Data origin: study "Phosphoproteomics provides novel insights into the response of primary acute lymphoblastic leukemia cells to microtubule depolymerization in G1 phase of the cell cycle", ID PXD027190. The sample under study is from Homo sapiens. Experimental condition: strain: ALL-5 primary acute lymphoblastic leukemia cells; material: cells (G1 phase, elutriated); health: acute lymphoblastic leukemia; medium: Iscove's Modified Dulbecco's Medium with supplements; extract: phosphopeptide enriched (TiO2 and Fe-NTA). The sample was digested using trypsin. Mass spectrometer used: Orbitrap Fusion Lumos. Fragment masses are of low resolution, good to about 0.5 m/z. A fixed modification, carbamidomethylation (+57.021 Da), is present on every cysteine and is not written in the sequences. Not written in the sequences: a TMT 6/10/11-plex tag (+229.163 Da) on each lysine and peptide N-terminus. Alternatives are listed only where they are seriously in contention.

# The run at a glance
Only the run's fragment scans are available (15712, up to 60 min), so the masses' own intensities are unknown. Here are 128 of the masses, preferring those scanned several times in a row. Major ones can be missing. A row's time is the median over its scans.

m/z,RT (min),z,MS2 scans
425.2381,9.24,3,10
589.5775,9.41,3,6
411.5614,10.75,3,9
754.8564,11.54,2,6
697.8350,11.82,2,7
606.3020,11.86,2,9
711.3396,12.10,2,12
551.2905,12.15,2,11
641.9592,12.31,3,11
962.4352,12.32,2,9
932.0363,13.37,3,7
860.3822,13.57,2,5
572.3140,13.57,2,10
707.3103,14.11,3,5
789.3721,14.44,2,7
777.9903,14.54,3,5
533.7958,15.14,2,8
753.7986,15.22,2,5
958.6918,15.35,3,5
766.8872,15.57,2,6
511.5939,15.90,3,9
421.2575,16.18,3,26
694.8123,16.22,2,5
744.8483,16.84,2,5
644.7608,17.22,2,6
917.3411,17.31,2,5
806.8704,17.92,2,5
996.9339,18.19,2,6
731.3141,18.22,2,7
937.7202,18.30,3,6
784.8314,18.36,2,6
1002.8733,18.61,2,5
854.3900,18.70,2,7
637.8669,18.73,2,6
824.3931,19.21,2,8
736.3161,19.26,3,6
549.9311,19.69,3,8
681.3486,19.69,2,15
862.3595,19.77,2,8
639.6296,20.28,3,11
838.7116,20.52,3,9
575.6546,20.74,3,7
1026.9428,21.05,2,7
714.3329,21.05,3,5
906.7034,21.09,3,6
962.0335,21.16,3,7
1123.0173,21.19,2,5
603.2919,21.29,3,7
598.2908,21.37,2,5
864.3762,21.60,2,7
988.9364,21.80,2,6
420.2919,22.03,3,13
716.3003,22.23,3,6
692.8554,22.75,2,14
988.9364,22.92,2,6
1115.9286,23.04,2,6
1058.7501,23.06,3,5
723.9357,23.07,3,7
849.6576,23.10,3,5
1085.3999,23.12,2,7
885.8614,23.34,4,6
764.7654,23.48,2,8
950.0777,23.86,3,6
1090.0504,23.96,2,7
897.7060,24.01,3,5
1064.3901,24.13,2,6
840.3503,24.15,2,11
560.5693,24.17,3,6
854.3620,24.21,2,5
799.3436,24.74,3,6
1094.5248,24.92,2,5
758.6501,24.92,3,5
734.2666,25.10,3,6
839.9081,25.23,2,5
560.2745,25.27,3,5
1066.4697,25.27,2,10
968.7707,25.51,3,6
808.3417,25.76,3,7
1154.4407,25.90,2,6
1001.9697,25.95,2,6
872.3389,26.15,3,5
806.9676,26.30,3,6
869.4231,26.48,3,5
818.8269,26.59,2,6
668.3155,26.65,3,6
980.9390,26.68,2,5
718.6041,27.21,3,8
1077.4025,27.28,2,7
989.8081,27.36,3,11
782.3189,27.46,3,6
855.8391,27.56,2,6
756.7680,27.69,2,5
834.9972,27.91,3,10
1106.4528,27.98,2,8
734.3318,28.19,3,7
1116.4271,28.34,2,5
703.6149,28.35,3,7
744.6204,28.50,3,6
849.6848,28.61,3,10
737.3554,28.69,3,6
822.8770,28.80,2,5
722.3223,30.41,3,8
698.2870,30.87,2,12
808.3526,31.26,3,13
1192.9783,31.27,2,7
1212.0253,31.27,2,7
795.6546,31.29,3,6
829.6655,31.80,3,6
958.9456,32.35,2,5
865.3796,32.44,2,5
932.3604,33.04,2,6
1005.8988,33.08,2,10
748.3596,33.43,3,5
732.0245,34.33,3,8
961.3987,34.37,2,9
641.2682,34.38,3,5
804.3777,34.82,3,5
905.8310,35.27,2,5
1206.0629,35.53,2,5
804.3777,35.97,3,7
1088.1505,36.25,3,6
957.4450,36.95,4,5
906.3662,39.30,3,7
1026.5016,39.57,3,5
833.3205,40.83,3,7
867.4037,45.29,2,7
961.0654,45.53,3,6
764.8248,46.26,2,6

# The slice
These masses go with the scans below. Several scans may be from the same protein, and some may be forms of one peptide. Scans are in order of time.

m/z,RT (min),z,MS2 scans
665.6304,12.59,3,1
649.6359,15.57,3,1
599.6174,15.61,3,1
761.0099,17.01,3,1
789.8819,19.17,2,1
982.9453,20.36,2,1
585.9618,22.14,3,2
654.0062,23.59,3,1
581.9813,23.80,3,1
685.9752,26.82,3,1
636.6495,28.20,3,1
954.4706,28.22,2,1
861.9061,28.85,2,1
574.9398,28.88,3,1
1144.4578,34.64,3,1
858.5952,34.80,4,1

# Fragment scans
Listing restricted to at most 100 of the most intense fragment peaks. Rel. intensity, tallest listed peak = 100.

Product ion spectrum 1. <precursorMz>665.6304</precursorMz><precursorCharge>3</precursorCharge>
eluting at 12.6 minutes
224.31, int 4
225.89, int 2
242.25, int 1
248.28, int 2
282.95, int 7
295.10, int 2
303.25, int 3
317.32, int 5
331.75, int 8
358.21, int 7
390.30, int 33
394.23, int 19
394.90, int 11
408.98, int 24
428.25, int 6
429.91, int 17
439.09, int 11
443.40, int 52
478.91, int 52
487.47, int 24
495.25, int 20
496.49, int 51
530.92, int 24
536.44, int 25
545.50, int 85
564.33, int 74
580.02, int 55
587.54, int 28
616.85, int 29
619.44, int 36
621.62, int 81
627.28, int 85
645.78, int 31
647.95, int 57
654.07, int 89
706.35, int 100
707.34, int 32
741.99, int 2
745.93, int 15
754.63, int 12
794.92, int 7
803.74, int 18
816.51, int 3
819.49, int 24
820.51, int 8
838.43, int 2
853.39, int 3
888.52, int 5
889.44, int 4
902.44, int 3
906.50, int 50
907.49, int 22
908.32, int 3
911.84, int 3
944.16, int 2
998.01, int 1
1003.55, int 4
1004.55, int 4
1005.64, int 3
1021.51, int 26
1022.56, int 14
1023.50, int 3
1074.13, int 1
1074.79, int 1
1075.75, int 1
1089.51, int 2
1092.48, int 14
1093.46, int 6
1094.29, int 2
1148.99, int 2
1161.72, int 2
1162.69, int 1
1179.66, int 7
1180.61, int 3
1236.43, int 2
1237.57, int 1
Peptide candidates:
- QHS(ph)PGSADSLSNDSQR (firm)
Peak assignments: 248.28 b2²⁺ | 282.95 b3-H3PO4²⁺ | 303.25 y2 | 358.21 b1 | 390.30 y3 | 408.98 b5²⁺ | 439.09 b7-H3PO4²⁺ | 495.25 b2 | 496.49 b8-H3PO4²⁺ | 536.44 b8-H2O²⁺ | 545.50 b8²⁺ | 564.33 b3-H3PO4 | 580.02 b9-H2O²⁺ | 619.44 y5 | 645.78 b10²⁺ | 706.35 y6 | 707.34 y6 iso1 | 741.99 y14-H2O²⁺ | 745.93 b12²⁺ | 754.63 b13-H3PO4²⁺ | 803.74 b13²⁺ | 816.51 b5 | 819.49 y7 | 820.51 y7 iso1 | 888.52 y8-H2O | 906.50 y8 | 907.49 y8 iso1 | 1003.55 y9-H2O | 1004.55 y9-NH3 | 1005.64 y9-NH3 iso1 | 1021.51 y9 | 1022.56 y9 iso1 | 1089.51 b8 | 1092.48 y10 | 1093.46 y10 iso1 | 1179.66 y11 | 1180.61 y11 iso1

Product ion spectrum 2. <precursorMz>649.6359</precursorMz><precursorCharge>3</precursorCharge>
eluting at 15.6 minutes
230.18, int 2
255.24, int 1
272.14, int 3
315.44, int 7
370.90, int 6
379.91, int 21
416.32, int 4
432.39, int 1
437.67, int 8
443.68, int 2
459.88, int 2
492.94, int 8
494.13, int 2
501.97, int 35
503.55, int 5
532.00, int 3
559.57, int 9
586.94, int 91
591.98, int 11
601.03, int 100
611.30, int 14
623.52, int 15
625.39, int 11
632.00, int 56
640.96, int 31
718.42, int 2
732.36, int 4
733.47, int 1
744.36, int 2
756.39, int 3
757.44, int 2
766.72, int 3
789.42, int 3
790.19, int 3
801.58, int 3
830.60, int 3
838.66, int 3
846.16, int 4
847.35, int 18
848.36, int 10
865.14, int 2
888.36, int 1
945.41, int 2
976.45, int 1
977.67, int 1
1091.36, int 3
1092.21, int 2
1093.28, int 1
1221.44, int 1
Peptide candidates:
- SVSCS(ph)DEDEKPR (tentative)
- SVS(ph)CSDEDEKPR (speculative)
Peak assignments (first sequence): 272.14 y2 | 315.44 y3²⁺ | 379.91 y4²⁺ | 416.32 b2 | 492.94 y6-H2O²⁺ | 501.97 y6²⁺ | 503.55 b3 | 559.57 y7²⁺ | 732.36 b5-H3PO4 | 733.47 b5-H3PO4 iso1 | 789.42 b10-H3PO4²⁺ | 847.35 b6-H3PO4 | 848.36 b6-H3PO4 iso1 | 945.41 b6 | 976.45 b7-H3PO4 | 1091.36 b8-H3PO4 | 1092.21 b8-H3PO4 iso1

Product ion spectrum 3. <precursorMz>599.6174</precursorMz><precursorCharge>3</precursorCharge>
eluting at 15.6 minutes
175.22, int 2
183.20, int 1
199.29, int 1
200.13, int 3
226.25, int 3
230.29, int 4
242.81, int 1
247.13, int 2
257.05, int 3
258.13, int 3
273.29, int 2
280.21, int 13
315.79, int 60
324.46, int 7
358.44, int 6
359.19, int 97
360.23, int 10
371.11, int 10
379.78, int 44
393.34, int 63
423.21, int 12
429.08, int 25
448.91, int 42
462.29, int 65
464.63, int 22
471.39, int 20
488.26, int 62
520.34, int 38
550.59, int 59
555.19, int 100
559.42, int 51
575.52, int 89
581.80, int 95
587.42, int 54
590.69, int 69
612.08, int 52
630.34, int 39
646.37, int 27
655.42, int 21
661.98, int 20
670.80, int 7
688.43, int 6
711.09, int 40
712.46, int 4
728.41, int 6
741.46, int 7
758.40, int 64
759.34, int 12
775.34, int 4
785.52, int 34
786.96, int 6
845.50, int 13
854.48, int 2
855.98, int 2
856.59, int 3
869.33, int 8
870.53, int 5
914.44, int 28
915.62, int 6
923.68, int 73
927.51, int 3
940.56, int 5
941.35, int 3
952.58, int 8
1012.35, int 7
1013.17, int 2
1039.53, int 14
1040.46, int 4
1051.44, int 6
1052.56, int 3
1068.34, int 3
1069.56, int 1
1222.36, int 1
Peptide candidates:
- GSQGAQSS(ph)PLSEPSR (firm)
Peak assignments: 175.22 y1 | 280.21 b4²⁺ | 359.19 y3 | 360.23 y3 iso1 | 393.34 y7²⁺ | 423.21 b7²⁺ | 471.39 y9-H3PO4²⁺ | 488.26 y4 | 520.34 y9²⁺ | 555.19 b9²⁺ | 559.42 b4 | 612.08 b10²⁺ | 630.34 b5 | 646.37 b11-H2O²⁺ | 655.42 b11²⁺ | 670.80 b12-H3PO4²⁺ | 688.43 y6 | 711.09 b12-H2O²⁺ | 712.46 y13²⁺ | 741.46 b6-NH3 | 758.40 b6 | 759.34 b6 iso1 | 785.52 y7 | 845.50 b7 | 854.48 y8-H3PO4 | 914.44 b8-H3PO4 | 915.62 b8-H3PO4 iso1 | 1012.35 b8 | 1013.17 b8 iso1 | 1039.53 y9 | 1040.46 y9 iso1 | 1069.56 y10-H3PO4

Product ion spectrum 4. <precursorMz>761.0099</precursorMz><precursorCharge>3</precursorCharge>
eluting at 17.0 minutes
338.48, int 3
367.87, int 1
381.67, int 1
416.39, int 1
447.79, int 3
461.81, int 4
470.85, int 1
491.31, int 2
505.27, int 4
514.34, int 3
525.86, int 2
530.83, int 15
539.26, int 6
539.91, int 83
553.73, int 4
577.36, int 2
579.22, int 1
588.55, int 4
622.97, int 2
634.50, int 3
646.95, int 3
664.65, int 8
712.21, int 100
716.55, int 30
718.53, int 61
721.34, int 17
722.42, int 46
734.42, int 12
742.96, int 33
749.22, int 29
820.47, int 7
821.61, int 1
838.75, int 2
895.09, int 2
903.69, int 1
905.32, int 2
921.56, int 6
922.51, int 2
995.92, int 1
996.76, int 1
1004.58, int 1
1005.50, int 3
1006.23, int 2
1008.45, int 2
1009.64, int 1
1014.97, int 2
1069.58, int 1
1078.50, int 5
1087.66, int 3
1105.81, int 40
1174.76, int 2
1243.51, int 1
Peptide candidates:
- CRESCSS(ph)PSTVGSSLTTR (firm)
Peak assignments: 338.48 b3²⁺ | 539.91 b7-H3PO4²⁺ | 577.36 y5 | 664.65 y6 | 721.34 y7 | 722.42 b10-H2O²⁺ | 734.42 a4 | 820.47 y8 | 821.61 y8 iso1 | 921.56 y9 | 1008.45 y10 | 1078.50 b7-H3PO4 | 1087.66 y11-H2O | 1105.81 y11 | 1174.76 y12-H3PO4

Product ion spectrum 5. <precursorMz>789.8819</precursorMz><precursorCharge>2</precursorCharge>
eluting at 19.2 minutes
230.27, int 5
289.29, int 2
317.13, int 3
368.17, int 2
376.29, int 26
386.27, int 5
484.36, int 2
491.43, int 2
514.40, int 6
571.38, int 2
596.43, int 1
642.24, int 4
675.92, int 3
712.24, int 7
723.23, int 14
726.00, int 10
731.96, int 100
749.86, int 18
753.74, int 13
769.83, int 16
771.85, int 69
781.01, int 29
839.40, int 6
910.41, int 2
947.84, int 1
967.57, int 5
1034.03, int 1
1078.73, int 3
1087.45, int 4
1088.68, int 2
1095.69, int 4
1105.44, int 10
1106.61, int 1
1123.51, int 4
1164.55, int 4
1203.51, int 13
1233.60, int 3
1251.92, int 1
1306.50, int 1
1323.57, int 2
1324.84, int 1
Peptide candidates:
- SS(ph)QGASNFDK (good)
Peak assignments: 289.29 a1 | 317.13 b1 | 376.29 y1 | 386.27 b2-H3PO4 | 514.40 b3-H3PO4 | 571.38 b4-H3PO4 | 642.24 b5-H3PO4 | 723.23 b5-NH3 | 781.01 precursor-H2O²⁺ | 839.40 y5 | 967.57 y7 | 1095.69 y8 | 1105.44 b9-H3PO4 | 1106.61 b9-H3PO4 iso1 | 1164.55 y9-H3PO4 | 1203.51 b9

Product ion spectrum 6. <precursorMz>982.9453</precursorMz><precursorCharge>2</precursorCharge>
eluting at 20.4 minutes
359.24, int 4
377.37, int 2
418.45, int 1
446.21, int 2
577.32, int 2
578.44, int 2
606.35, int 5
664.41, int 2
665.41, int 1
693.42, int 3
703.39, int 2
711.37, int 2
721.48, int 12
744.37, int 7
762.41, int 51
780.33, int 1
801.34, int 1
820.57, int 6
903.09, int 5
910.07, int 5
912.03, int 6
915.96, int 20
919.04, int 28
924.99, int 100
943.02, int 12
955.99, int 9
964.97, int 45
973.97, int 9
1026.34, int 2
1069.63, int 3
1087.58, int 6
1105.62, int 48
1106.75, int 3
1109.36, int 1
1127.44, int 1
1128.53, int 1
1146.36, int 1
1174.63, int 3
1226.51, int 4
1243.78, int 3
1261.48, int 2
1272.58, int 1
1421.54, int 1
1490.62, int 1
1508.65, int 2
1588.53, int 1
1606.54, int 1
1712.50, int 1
Relative to scan 4, this peptide measures about 316.13 Da lighter. The peaks in common include scan 4's y6, y7, y8 and y11.
Peptide candidates:
- ESCSS(ph)PSTVGSSLTTR (good)
- ESCSSPS(ph)TVGSSLTTR (speculative)
Peak assignments (first sequence): 606.35 b3 | 664.41 y6 | 693.42 b4 | 721.48 y7 | 762.41 b5-H3PO4 | 820.57 y8 | 973.97 precursor-H2O²⁺ | 1087.58 y11-H2O | 1105.62 y11 | 1106.75 y11 iso1 | 1174.63 y12-H3PO4 | 1226.51 b9-H2O

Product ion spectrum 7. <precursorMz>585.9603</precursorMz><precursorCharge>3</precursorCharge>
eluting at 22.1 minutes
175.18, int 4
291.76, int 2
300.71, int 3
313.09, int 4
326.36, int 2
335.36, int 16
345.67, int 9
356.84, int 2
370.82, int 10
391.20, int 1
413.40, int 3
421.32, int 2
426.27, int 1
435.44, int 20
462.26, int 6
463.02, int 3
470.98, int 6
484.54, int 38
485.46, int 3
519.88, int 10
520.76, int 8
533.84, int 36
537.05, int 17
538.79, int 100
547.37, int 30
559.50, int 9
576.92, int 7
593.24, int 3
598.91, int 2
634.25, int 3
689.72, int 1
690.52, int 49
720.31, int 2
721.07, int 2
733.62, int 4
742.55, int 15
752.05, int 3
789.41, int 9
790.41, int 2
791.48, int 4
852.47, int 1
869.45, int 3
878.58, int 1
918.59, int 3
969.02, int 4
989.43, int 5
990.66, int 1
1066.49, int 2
Peptide candidates:
- RLTS(ph)AEVPMATDR (fair)
- RLT(ph)SAEVPMATDR (speculative)
Peak assignments (first sequence): 175.18 y1 | 300.71 b3²⁺ | 335.36 b4-H3PO4²⁺ | 345.67 y6²⁺ | 370.82 b5-H3PO4²⁺ | 391.20 y3 | 435.44 b6-H3PO4²⁺ | 462.26 y4 | 484.54 b6²⁺ | 533.84 b7²⁺ | 593.24 y5 | 598.91 b9-H3PO4²⁺ | 634.25 b10-H3PO4²⁺ | 690.52 y6 | 742.55 b12-H3PO4²⁺ | 789.41 y7 | 790.41 y7 iso1 | 791.48 b12²⁺ | 869.45 b6-H3PO4 | 918.59 y8 | 989.43 y9 | 1066.49 b7

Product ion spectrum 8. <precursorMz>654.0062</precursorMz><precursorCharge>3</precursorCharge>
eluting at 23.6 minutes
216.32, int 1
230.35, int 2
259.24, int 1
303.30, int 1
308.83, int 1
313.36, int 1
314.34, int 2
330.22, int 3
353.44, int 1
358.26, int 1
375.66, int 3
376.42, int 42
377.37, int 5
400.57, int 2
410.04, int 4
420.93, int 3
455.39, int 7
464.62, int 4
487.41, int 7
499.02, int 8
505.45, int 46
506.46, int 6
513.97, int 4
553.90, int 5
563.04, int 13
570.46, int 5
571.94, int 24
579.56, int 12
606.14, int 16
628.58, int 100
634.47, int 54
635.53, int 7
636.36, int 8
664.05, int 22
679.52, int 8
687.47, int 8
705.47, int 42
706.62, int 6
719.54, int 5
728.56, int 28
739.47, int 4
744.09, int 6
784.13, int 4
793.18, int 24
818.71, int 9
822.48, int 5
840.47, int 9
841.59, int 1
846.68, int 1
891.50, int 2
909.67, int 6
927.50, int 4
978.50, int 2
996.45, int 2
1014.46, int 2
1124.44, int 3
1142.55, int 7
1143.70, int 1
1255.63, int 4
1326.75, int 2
Peptide candidates:
- QTS(ph)LTSSQLAEEK (fair)
- QT(ph)SLTSSQLAEEK (speculative)
Peak assignments (first sequence): 376.42 y1 | 377.37 y1 iso1 | 410.04 y5²⁺ | 455.39 b6-H2O²⁺ | 487.41 y2-H2O | 499.02 b7-H2O²⁺ | 505.45 y2 | 506.46 y2 iso1 | 563.04 b8-H2O²⁺ | 571.94 b8²⁺ | 579.56 b9-H3PO4²⁺ | 628.58 b9²⁺ | 634.47 y3 | 635.53 y3 iso1 | 664.05 b10²⁺ | 679.52 b11-H3PO4²⁺ | 687.47 y4-H2O | 705.47 y4 | 706.62 y4 iso1 | 719.54 b11-H2O²⁺ | 728.56 b11²⁺ | 739.47 b4 | 744.09 b12-H3PO4²⁺ | 784.13 b12-H2O²⁺ | 793.18 b12²⁺ or y12-H2O²⁺ | 818.71 y5 | 822.48 b5-H2O | 840.47 b5 | 841.59 b5 iso1 | 927.50 b6 | 1142.55 b8 | 1143.70 b8 iso1 | 1255.63 b9 | 1326.75 b10

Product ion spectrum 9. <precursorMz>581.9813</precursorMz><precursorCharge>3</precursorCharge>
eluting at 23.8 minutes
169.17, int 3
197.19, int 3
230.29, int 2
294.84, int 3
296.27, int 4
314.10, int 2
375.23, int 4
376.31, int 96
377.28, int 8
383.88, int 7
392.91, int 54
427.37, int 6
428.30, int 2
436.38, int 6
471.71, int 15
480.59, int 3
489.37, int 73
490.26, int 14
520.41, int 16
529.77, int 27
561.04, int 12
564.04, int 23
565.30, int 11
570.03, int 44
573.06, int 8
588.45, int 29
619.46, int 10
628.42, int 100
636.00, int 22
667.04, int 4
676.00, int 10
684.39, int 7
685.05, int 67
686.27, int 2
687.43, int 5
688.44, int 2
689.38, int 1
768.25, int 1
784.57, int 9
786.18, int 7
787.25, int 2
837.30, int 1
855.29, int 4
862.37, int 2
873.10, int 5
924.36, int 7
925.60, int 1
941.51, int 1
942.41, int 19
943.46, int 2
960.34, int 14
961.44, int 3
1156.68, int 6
Peptide candidates:
- TNS(ph)SSSSPVVLK (tentative)
- TNSS(ph)SSSPVVLK (speculative)
- TNSSS(ph)SSPVVLK (speculative)
Peak assignments (first sequence): 294.84 y3²⁺ | 376.31 y1 | 377.28 y1 iso1 | 392.91 y5²⁺ | 436.38 y6²⁺ | 471.71 b7-H2O²⁺ | 489.37 y2 | 490.26 y2 iso1 | 520.41 b8-H2O²⁺ | 570.03 b9-H2O²⁺ | 588.45 y3 | 619.46 b10-H2O²⁺ | 628.42 b10²⁺ | 636.00 b11-H3PO4²⁺ | 676.00 b11-H2O²⁺ | 685.05 b11²⁺ | 687.43 y4 | 784.57 y5 | 855.29 b6-H2O | 862.37 b7-H3PO4 | 942.41 b7-H2O | 943.46 b7-H2O iso1 | 960.34 b7 | 961.44 b7 iso1 | 1156.68 b9

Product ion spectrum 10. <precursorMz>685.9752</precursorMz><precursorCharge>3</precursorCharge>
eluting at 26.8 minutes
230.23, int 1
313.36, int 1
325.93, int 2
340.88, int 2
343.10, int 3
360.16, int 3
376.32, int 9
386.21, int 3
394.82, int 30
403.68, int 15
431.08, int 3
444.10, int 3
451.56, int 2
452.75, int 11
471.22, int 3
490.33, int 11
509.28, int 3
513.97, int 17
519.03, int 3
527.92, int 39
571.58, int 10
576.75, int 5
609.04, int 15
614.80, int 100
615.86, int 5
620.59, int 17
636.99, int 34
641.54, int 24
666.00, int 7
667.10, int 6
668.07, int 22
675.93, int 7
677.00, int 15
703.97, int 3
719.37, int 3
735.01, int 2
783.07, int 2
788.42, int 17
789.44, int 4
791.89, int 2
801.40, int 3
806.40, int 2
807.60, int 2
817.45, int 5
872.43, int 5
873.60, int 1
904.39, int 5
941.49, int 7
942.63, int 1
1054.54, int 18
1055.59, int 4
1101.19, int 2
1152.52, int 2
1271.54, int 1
Peptide candidates:
- IVEDDAS(ph)ISS(ph)CNK (firm)
Peak assignments: 360.16 y4-H3PO4²⁺ | 376.32 y1 | 403.68 y5-H3PO4²⁺ | 452.75 y5²⁺ | 471.22 b7-H3PO4²⁺ | 490.33 y2 | 509.28 y6²⁺ | 527.92 b8-H3PO4²⁺ | 571.58 b9-H3PO4²⁺ or b3 | 576.75 b8²⁺ | 620.59 b9²⁺ | 636.99 y9-H3PO4²⁺ | 677.00 y9-H2O²⁺ | 703.97 b10²⁺ | 719.37 y4-H3PO4 | 791.89 b12-H3PO4²⁺ | 801.40 b5 | 806.40 y5-H3PO4 | 817.45 y4 | 872.43 b6 | 873.60 b6 iso1 | 904.39 y5 | 941.49 b7-H3PO4 | 942.63 b7-H3PO4 iso1 | 1054.54 b8-H3PO4 | 1055.59 b8-H3PO4 iso1 | 1152.52 b8

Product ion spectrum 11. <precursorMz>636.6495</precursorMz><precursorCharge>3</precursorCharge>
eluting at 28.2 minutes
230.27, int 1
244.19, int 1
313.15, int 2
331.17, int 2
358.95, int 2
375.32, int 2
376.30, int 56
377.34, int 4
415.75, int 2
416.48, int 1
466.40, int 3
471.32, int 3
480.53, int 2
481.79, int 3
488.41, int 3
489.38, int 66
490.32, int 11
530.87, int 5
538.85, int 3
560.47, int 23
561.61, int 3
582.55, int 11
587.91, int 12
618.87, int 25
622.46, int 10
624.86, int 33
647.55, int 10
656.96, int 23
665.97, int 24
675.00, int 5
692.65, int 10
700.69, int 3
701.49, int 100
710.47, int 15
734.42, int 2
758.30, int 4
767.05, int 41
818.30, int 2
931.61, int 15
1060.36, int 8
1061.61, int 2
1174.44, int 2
Peptide candidates:
- CNS(ph)FIENSSALK (firm)
Peak assignments: 376.30 y1 | 377.34 y1 iso1 | 466.40 b5²⁺ | 471.32 y2-H2O | 480.53 y7-H2O²⁺ | 481.79 b6-H3PO4²⁺ | 489.38 y2 | 490.32 y2 iso1 | 530.87 b6²⁺ | 538.85 b7-H3PO4²⁺ | 560.47 y3 | 561.61 y3 iso1 | 582.55 b8-H3PO4²⁺ | 587.91 b7²⁺ | 622.46 b8-H2O²⁺ | 647.55 y4 | 665.97 b9-H2O²⁺ | 675.00 b9²⁺ | 701.49 b10-H2O²⁺ | 710.47 b10²⁺ | 734.42 y5 | 767.05 b11²⁺ | 818.30 b4 | 931.61 b5 | 1060.36 b6 | 1174.44 b7

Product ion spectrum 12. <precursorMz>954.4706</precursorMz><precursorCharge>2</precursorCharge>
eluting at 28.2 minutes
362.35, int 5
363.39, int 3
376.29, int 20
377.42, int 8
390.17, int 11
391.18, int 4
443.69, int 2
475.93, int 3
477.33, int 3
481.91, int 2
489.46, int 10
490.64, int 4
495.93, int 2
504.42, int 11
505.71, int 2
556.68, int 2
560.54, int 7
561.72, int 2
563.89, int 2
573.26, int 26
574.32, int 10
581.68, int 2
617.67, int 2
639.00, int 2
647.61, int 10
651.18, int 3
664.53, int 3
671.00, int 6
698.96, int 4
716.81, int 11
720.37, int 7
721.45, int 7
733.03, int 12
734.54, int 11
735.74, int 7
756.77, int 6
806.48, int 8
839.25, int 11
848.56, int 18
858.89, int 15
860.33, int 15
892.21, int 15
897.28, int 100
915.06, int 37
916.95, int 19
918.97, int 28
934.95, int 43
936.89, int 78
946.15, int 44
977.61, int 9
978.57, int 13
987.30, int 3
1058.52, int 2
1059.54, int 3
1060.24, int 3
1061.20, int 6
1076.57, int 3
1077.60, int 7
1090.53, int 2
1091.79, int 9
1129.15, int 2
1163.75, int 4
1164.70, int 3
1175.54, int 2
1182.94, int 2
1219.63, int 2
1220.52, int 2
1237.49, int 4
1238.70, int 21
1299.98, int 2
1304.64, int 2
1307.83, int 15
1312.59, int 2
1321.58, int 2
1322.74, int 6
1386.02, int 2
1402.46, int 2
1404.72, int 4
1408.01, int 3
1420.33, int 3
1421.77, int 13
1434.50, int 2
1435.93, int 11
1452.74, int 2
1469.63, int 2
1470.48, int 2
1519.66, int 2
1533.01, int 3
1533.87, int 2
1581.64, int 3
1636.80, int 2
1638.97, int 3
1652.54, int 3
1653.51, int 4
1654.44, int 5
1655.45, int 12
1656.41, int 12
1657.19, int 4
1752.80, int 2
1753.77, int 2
The same neutral mass as scan 11, in a different charge state and at about the same time. The peaks in common include scan 11's y1, y3, y4 and y5.
Peptide candidates:
- CNS(ph)FIENSSALK (firm)
Peak assignments: 362.35 a1 | 376.29 y1 | 390.17 b1 | 391.18 b1 iso1 | 489.46 y2 or y7²⁺ | 504.42 b2 | 560.54 y3 | 561.72 y3 iso1 | 573.26 b3-H3PO4 | 574.32 b3-H3PO4 iso1 | 647.61 y4 | 720.37 b4-H3PO4 | 734.54 y5 | 735.74 y5 iso1 | 848.56 y6 | 977.61 y7 | 1076.57 b7-H3PO4 | 1321.58 b10-H3PO4 | 1404.72 y10

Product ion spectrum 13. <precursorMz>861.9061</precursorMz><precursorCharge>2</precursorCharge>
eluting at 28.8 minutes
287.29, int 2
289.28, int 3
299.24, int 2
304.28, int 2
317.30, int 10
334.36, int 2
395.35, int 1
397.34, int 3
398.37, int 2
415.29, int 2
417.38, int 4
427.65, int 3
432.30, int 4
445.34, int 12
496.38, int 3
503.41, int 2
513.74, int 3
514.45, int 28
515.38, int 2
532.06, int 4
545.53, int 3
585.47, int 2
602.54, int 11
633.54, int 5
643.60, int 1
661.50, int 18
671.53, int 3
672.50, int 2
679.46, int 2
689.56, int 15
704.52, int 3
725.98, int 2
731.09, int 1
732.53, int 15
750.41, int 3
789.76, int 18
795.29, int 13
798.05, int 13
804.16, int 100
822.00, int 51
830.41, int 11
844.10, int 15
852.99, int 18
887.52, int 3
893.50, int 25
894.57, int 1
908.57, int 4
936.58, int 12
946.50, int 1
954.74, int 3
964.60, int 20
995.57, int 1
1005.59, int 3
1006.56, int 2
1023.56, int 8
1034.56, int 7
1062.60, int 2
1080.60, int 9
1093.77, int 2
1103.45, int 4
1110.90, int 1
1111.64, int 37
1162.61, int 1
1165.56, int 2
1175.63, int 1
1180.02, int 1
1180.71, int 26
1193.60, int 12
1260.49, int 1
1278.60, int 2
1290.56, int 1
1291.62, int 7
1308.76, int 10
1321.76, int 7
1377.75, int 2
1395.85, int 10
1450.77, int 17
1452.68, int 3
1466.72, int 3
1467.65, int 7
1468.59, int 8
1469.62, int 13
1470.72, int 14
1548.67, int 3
Peptide candidates:
- SQS(ph)FAGFSGLQER (firm)
Peak assignments: 289.28 a1 | 304.28 y2 | 317.30 b1 | 415.29 y3-NH3 | 417.38 a2 | 432.30 y3 | 445.34 b2 | 514.45 b3-H3PO4 | 515.38 b3-H3PO4 iso1 | 545.53 y4 | 602.54 y5 | 661.50 b4-H3PO4 | 671.53 y6-H2O | 689.56 y6 | 732.53 b5-H3PO4 | 830.41 b5 | 852.99 precursor-H2O²⁺ | 887.52 b6 | 893.50 y8 | 894.57 y8 iso1 | 936.58 b7-H3PO4 | 964.60 y9 | 1023.56 b8-H3PO4 | 1034.56 b7 | 1080.60 b9-H3PO4 | 1103.45 b8-H2O | 1111.64 y10 | 1180.71 y11-H3PO4 | 1193.60 b10-H3PO4 | 1278.60 y11 | 1291.62 b10 | 1308.76 y12-H3PO4 | 1321.76 b11-H3PO4 | 1450.77 b12-H3PO4 | 1548.67 b12

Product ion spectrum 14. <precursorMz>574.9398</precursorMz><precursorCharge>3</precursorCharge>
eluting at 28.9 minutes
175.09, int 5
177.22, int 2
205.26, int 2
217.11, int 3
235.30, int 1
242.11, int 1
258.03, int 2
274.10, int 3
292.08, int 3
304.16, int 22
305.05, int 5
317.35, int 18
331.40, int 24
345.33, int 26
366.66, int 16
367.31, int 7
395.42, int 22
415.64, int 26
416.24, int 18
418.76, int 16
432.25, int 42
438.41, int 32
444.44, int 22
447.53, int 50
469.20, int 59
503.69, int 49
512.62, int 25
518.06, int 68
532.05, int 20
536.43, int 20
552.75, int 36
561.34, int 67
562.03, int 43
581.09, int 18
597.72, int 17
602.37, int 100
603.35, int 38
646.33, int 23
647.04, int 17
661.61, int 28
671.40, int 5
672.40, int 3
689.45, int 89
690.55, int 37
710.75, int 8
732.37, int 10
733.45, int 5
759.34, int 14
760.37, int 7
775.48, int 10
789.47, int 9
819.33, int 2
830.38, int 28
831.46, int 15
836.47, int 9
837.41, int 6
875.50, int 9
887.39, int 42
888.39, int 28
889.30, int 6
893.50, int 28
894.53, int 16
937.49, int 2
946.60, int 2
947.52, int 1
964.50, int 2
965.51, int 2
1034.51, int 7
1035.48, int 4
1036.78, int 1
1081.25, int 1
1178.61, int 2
The same neutral mass as scan 13, in a different charge state and at about the same time. Recurring here: that scan's b6, b7, y2, y3, y5, y6, y8 and y9.
Peptide candidates:
- SQS(ph)FAGFSGLQER (fair)
- S(ph)QSFAGFSGLQER (speculative)
Peak assignments (first sequence): 175.09 y1 | 217.11 y3²⁺ | 304.16 y2 | 317.35 b1 | 331.40 b4-H3PO4²⁺ | 345.33 y6²⁺ | 395.42 b6-H3PO4²⁺ | 418.76 y7²⁺ | 432.25 y3 | 438.41 y8-H2O²⁺ | 444.44 b6²⁺ | 447.53 y8²⁺ | 469.20 b7-H3PO4²⁺ | 512.62 b8-H3PO4²⁺ | 518.06 b7²⁺ | 561.34 b8²⁺ | 602.37 y5 | 603.35 y5 iso1 | 646.33 b10²⁺ | 661.61 b11-H3PO4²⁺ | 671.40 y6-H2O | 689.45 y6 | 690.55 y6 iso1 | 710.75 b11²⁺ | 732.37 b5-H3PO4 | 733.45 b5-H3PO4 iso1 | 759.34 b4 | 760.37 b4 iso1 | 789.47 b6-H3PO4 | 830.38 b5 | 831.46 b5 iso1 | 836.47 y7 | 837.41 y7 iso1 | 875.50 y8-H2O | 887.39 b6 | 888.39 b6 iso1 | 893.50 y8 | 894.53 y8 iso1 | 964.50 y9 | 1034.51 b7 | 1035.48 b7 iso1 | 1178.61 b9

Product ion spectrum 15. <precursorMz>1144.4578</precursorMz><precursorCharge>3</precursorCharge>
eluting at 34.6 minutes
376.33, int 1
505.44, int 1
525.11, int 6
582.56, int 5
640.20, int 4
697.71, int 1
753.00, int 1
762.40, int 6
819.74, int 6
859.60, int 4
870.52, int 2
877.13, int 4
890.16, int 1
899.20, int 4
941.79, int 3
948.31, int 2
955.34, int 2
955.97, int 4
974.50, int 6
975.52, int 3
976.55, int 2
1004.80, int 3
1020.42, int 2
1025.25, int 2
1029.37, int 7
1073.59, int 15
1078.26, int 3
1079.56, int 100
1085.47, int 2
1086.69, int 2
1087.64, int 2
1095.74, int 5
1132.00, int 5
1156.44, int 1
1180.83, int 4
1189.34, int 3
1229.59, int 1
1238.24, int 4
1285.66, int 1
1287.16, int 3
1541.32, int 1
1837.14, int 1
Peptide candidates:
- YFGFDDLS(ph)ES(ph)EDDEDDDCQVERK (firm)
Peak assignments: 376.33 y1 | 525.11 y6²⁺ | 582.56 y7²⁺ | 819.74 y11²⁺ | 859.60 b5 | 877.13 y12²⁺ | 941.79 y13²⁺ | 955.34 b13²⁺ | 974.50 b6 | 975.52 b6 iso1 | 1087.64 b7 | 1180.83 y17-H3PO4²⁺ | 1238.24 y18-H3PO4²⁺ | 1285.66 b9-H3PO4 | 1287.16 y18²⁺

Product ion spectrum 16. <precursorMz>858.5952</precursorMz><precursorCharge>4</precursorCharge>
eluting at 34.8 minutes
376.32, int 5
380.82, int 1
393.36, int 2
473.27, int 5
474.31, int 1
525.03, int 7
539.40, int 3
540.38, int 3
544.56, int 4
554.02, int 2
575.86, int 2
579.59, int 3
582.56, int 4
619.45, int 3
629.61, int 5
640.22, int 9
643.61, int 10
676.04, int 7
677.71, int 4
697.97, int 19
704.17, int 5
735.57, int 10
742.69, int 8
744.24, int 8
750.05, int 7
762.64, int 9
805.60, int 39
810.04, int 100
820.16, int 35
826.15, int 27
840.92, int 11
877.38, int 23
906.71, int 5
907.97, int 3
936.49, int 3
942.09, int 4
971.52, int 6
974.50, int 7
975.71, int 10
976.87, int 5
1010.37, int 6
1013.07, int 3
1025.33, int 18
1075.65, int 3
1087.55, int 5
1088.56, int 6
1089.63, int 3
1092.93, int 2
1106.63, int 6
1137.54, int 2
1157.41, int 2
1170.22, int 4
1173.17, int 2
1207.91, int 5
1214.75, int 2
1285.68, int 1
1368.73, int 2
Same neutral mass as scan 15, in a different charge state and at about the same time. The peaks in common include scan 15's b6, b7, y1, y6²⁺ and y12²⁺.
Peptide candidates:
- YFGFDDLS(ph)ES(ph)EDDEDDDCQVERK (firm)
Peak assignments: 376.32 y1 | 393.36 b1 | 525.03 y6²⁺ | 640.22 y8²⁺ | 643.61 b9-H3PO4²⁺ or y3-H2O | 744.24 b4 | 877.38 y12²⁺ | 974.50 b6 | 1025.33 y14²⁺ | 1087.55 b7 | 1173.17 y16²⁺ | 1285.68 b9-H3PO4

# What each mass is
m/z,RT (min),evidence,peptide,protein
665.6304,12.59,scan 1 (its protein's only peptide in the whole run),QHS(ph)PGSADSLSNDSQR,CBFA2T2 (rests on one peptide)
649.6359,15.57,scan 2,SVSCS(ph)DEDEKPR (site uncertain),EMSY
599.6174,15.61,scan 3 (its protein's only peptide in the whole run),GSQGAQSS(ph)PLSEPSR,WBP1L (rests on one peptide)
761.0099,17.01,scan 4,CRESCSS(ph)PSTVGSSLTTR,EMSY
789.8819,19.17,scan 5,SS(ph)QGASNFDK,WAPL
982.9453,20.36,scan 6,ESCSS(ph)PSTVGSSLTTR (site uncertain),EMSY
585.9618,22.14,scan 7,RLTS(ph)AEVPMATDR (site uncertain),RIPOR2
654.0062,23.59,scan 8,QTS(ph)LTSSQLAEEK (site uncertain),AMOTL1
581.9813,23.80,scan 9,TNS(ph)SSSSPVVLK (site uncertain),EMSY
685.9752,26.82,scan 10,IVEDDAS(ph)ISS(ph)CNK,WAPL
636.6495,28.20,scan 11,CNS(ph)FIENSSALK,RIPOR2
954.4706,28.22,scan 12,CNS(ph)FIENSSALK,RIPOR2
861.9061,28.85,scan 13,SQS(ph)FAGFSGLQER,RIPOR2
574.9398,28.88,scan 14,SQS(ph)FAGFSGLQER (site uncertain),RIPOR2
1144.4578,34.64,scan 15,YFGFDDLS(ph)ES(ph)EDDEDDDCQVERK,WAPL
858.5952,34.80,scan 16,YFGFDDLS(ph)ES(ph)EDDEDDDCQVERK,WAPL

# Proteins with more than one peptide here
- Scans 2, 4, 6 and 9: 4 peptides of BRCA2-interacting transcriptional repressor EMSY (EMSY, Q7Z589). These scans cover residues 191-202, 207-218 and 1207-1224 of its 1322 residues.
- Scans 5, 10, 15 and 16: 3 peptides of Wings apart-like protein homolog (WAPL, Q7Z5K2). These scans cover residues 150-162, 304-313 and 452-474 of its 1190 residues.
- Scans 7, 11, 12, 13 and 14: 3 peptides of Rho family-interacting cell polarization regulator 2 (RIPOR2, Q9Y4F9). These scans cover residues 19-31, 35-46 and 570-582 of its 1068 residues.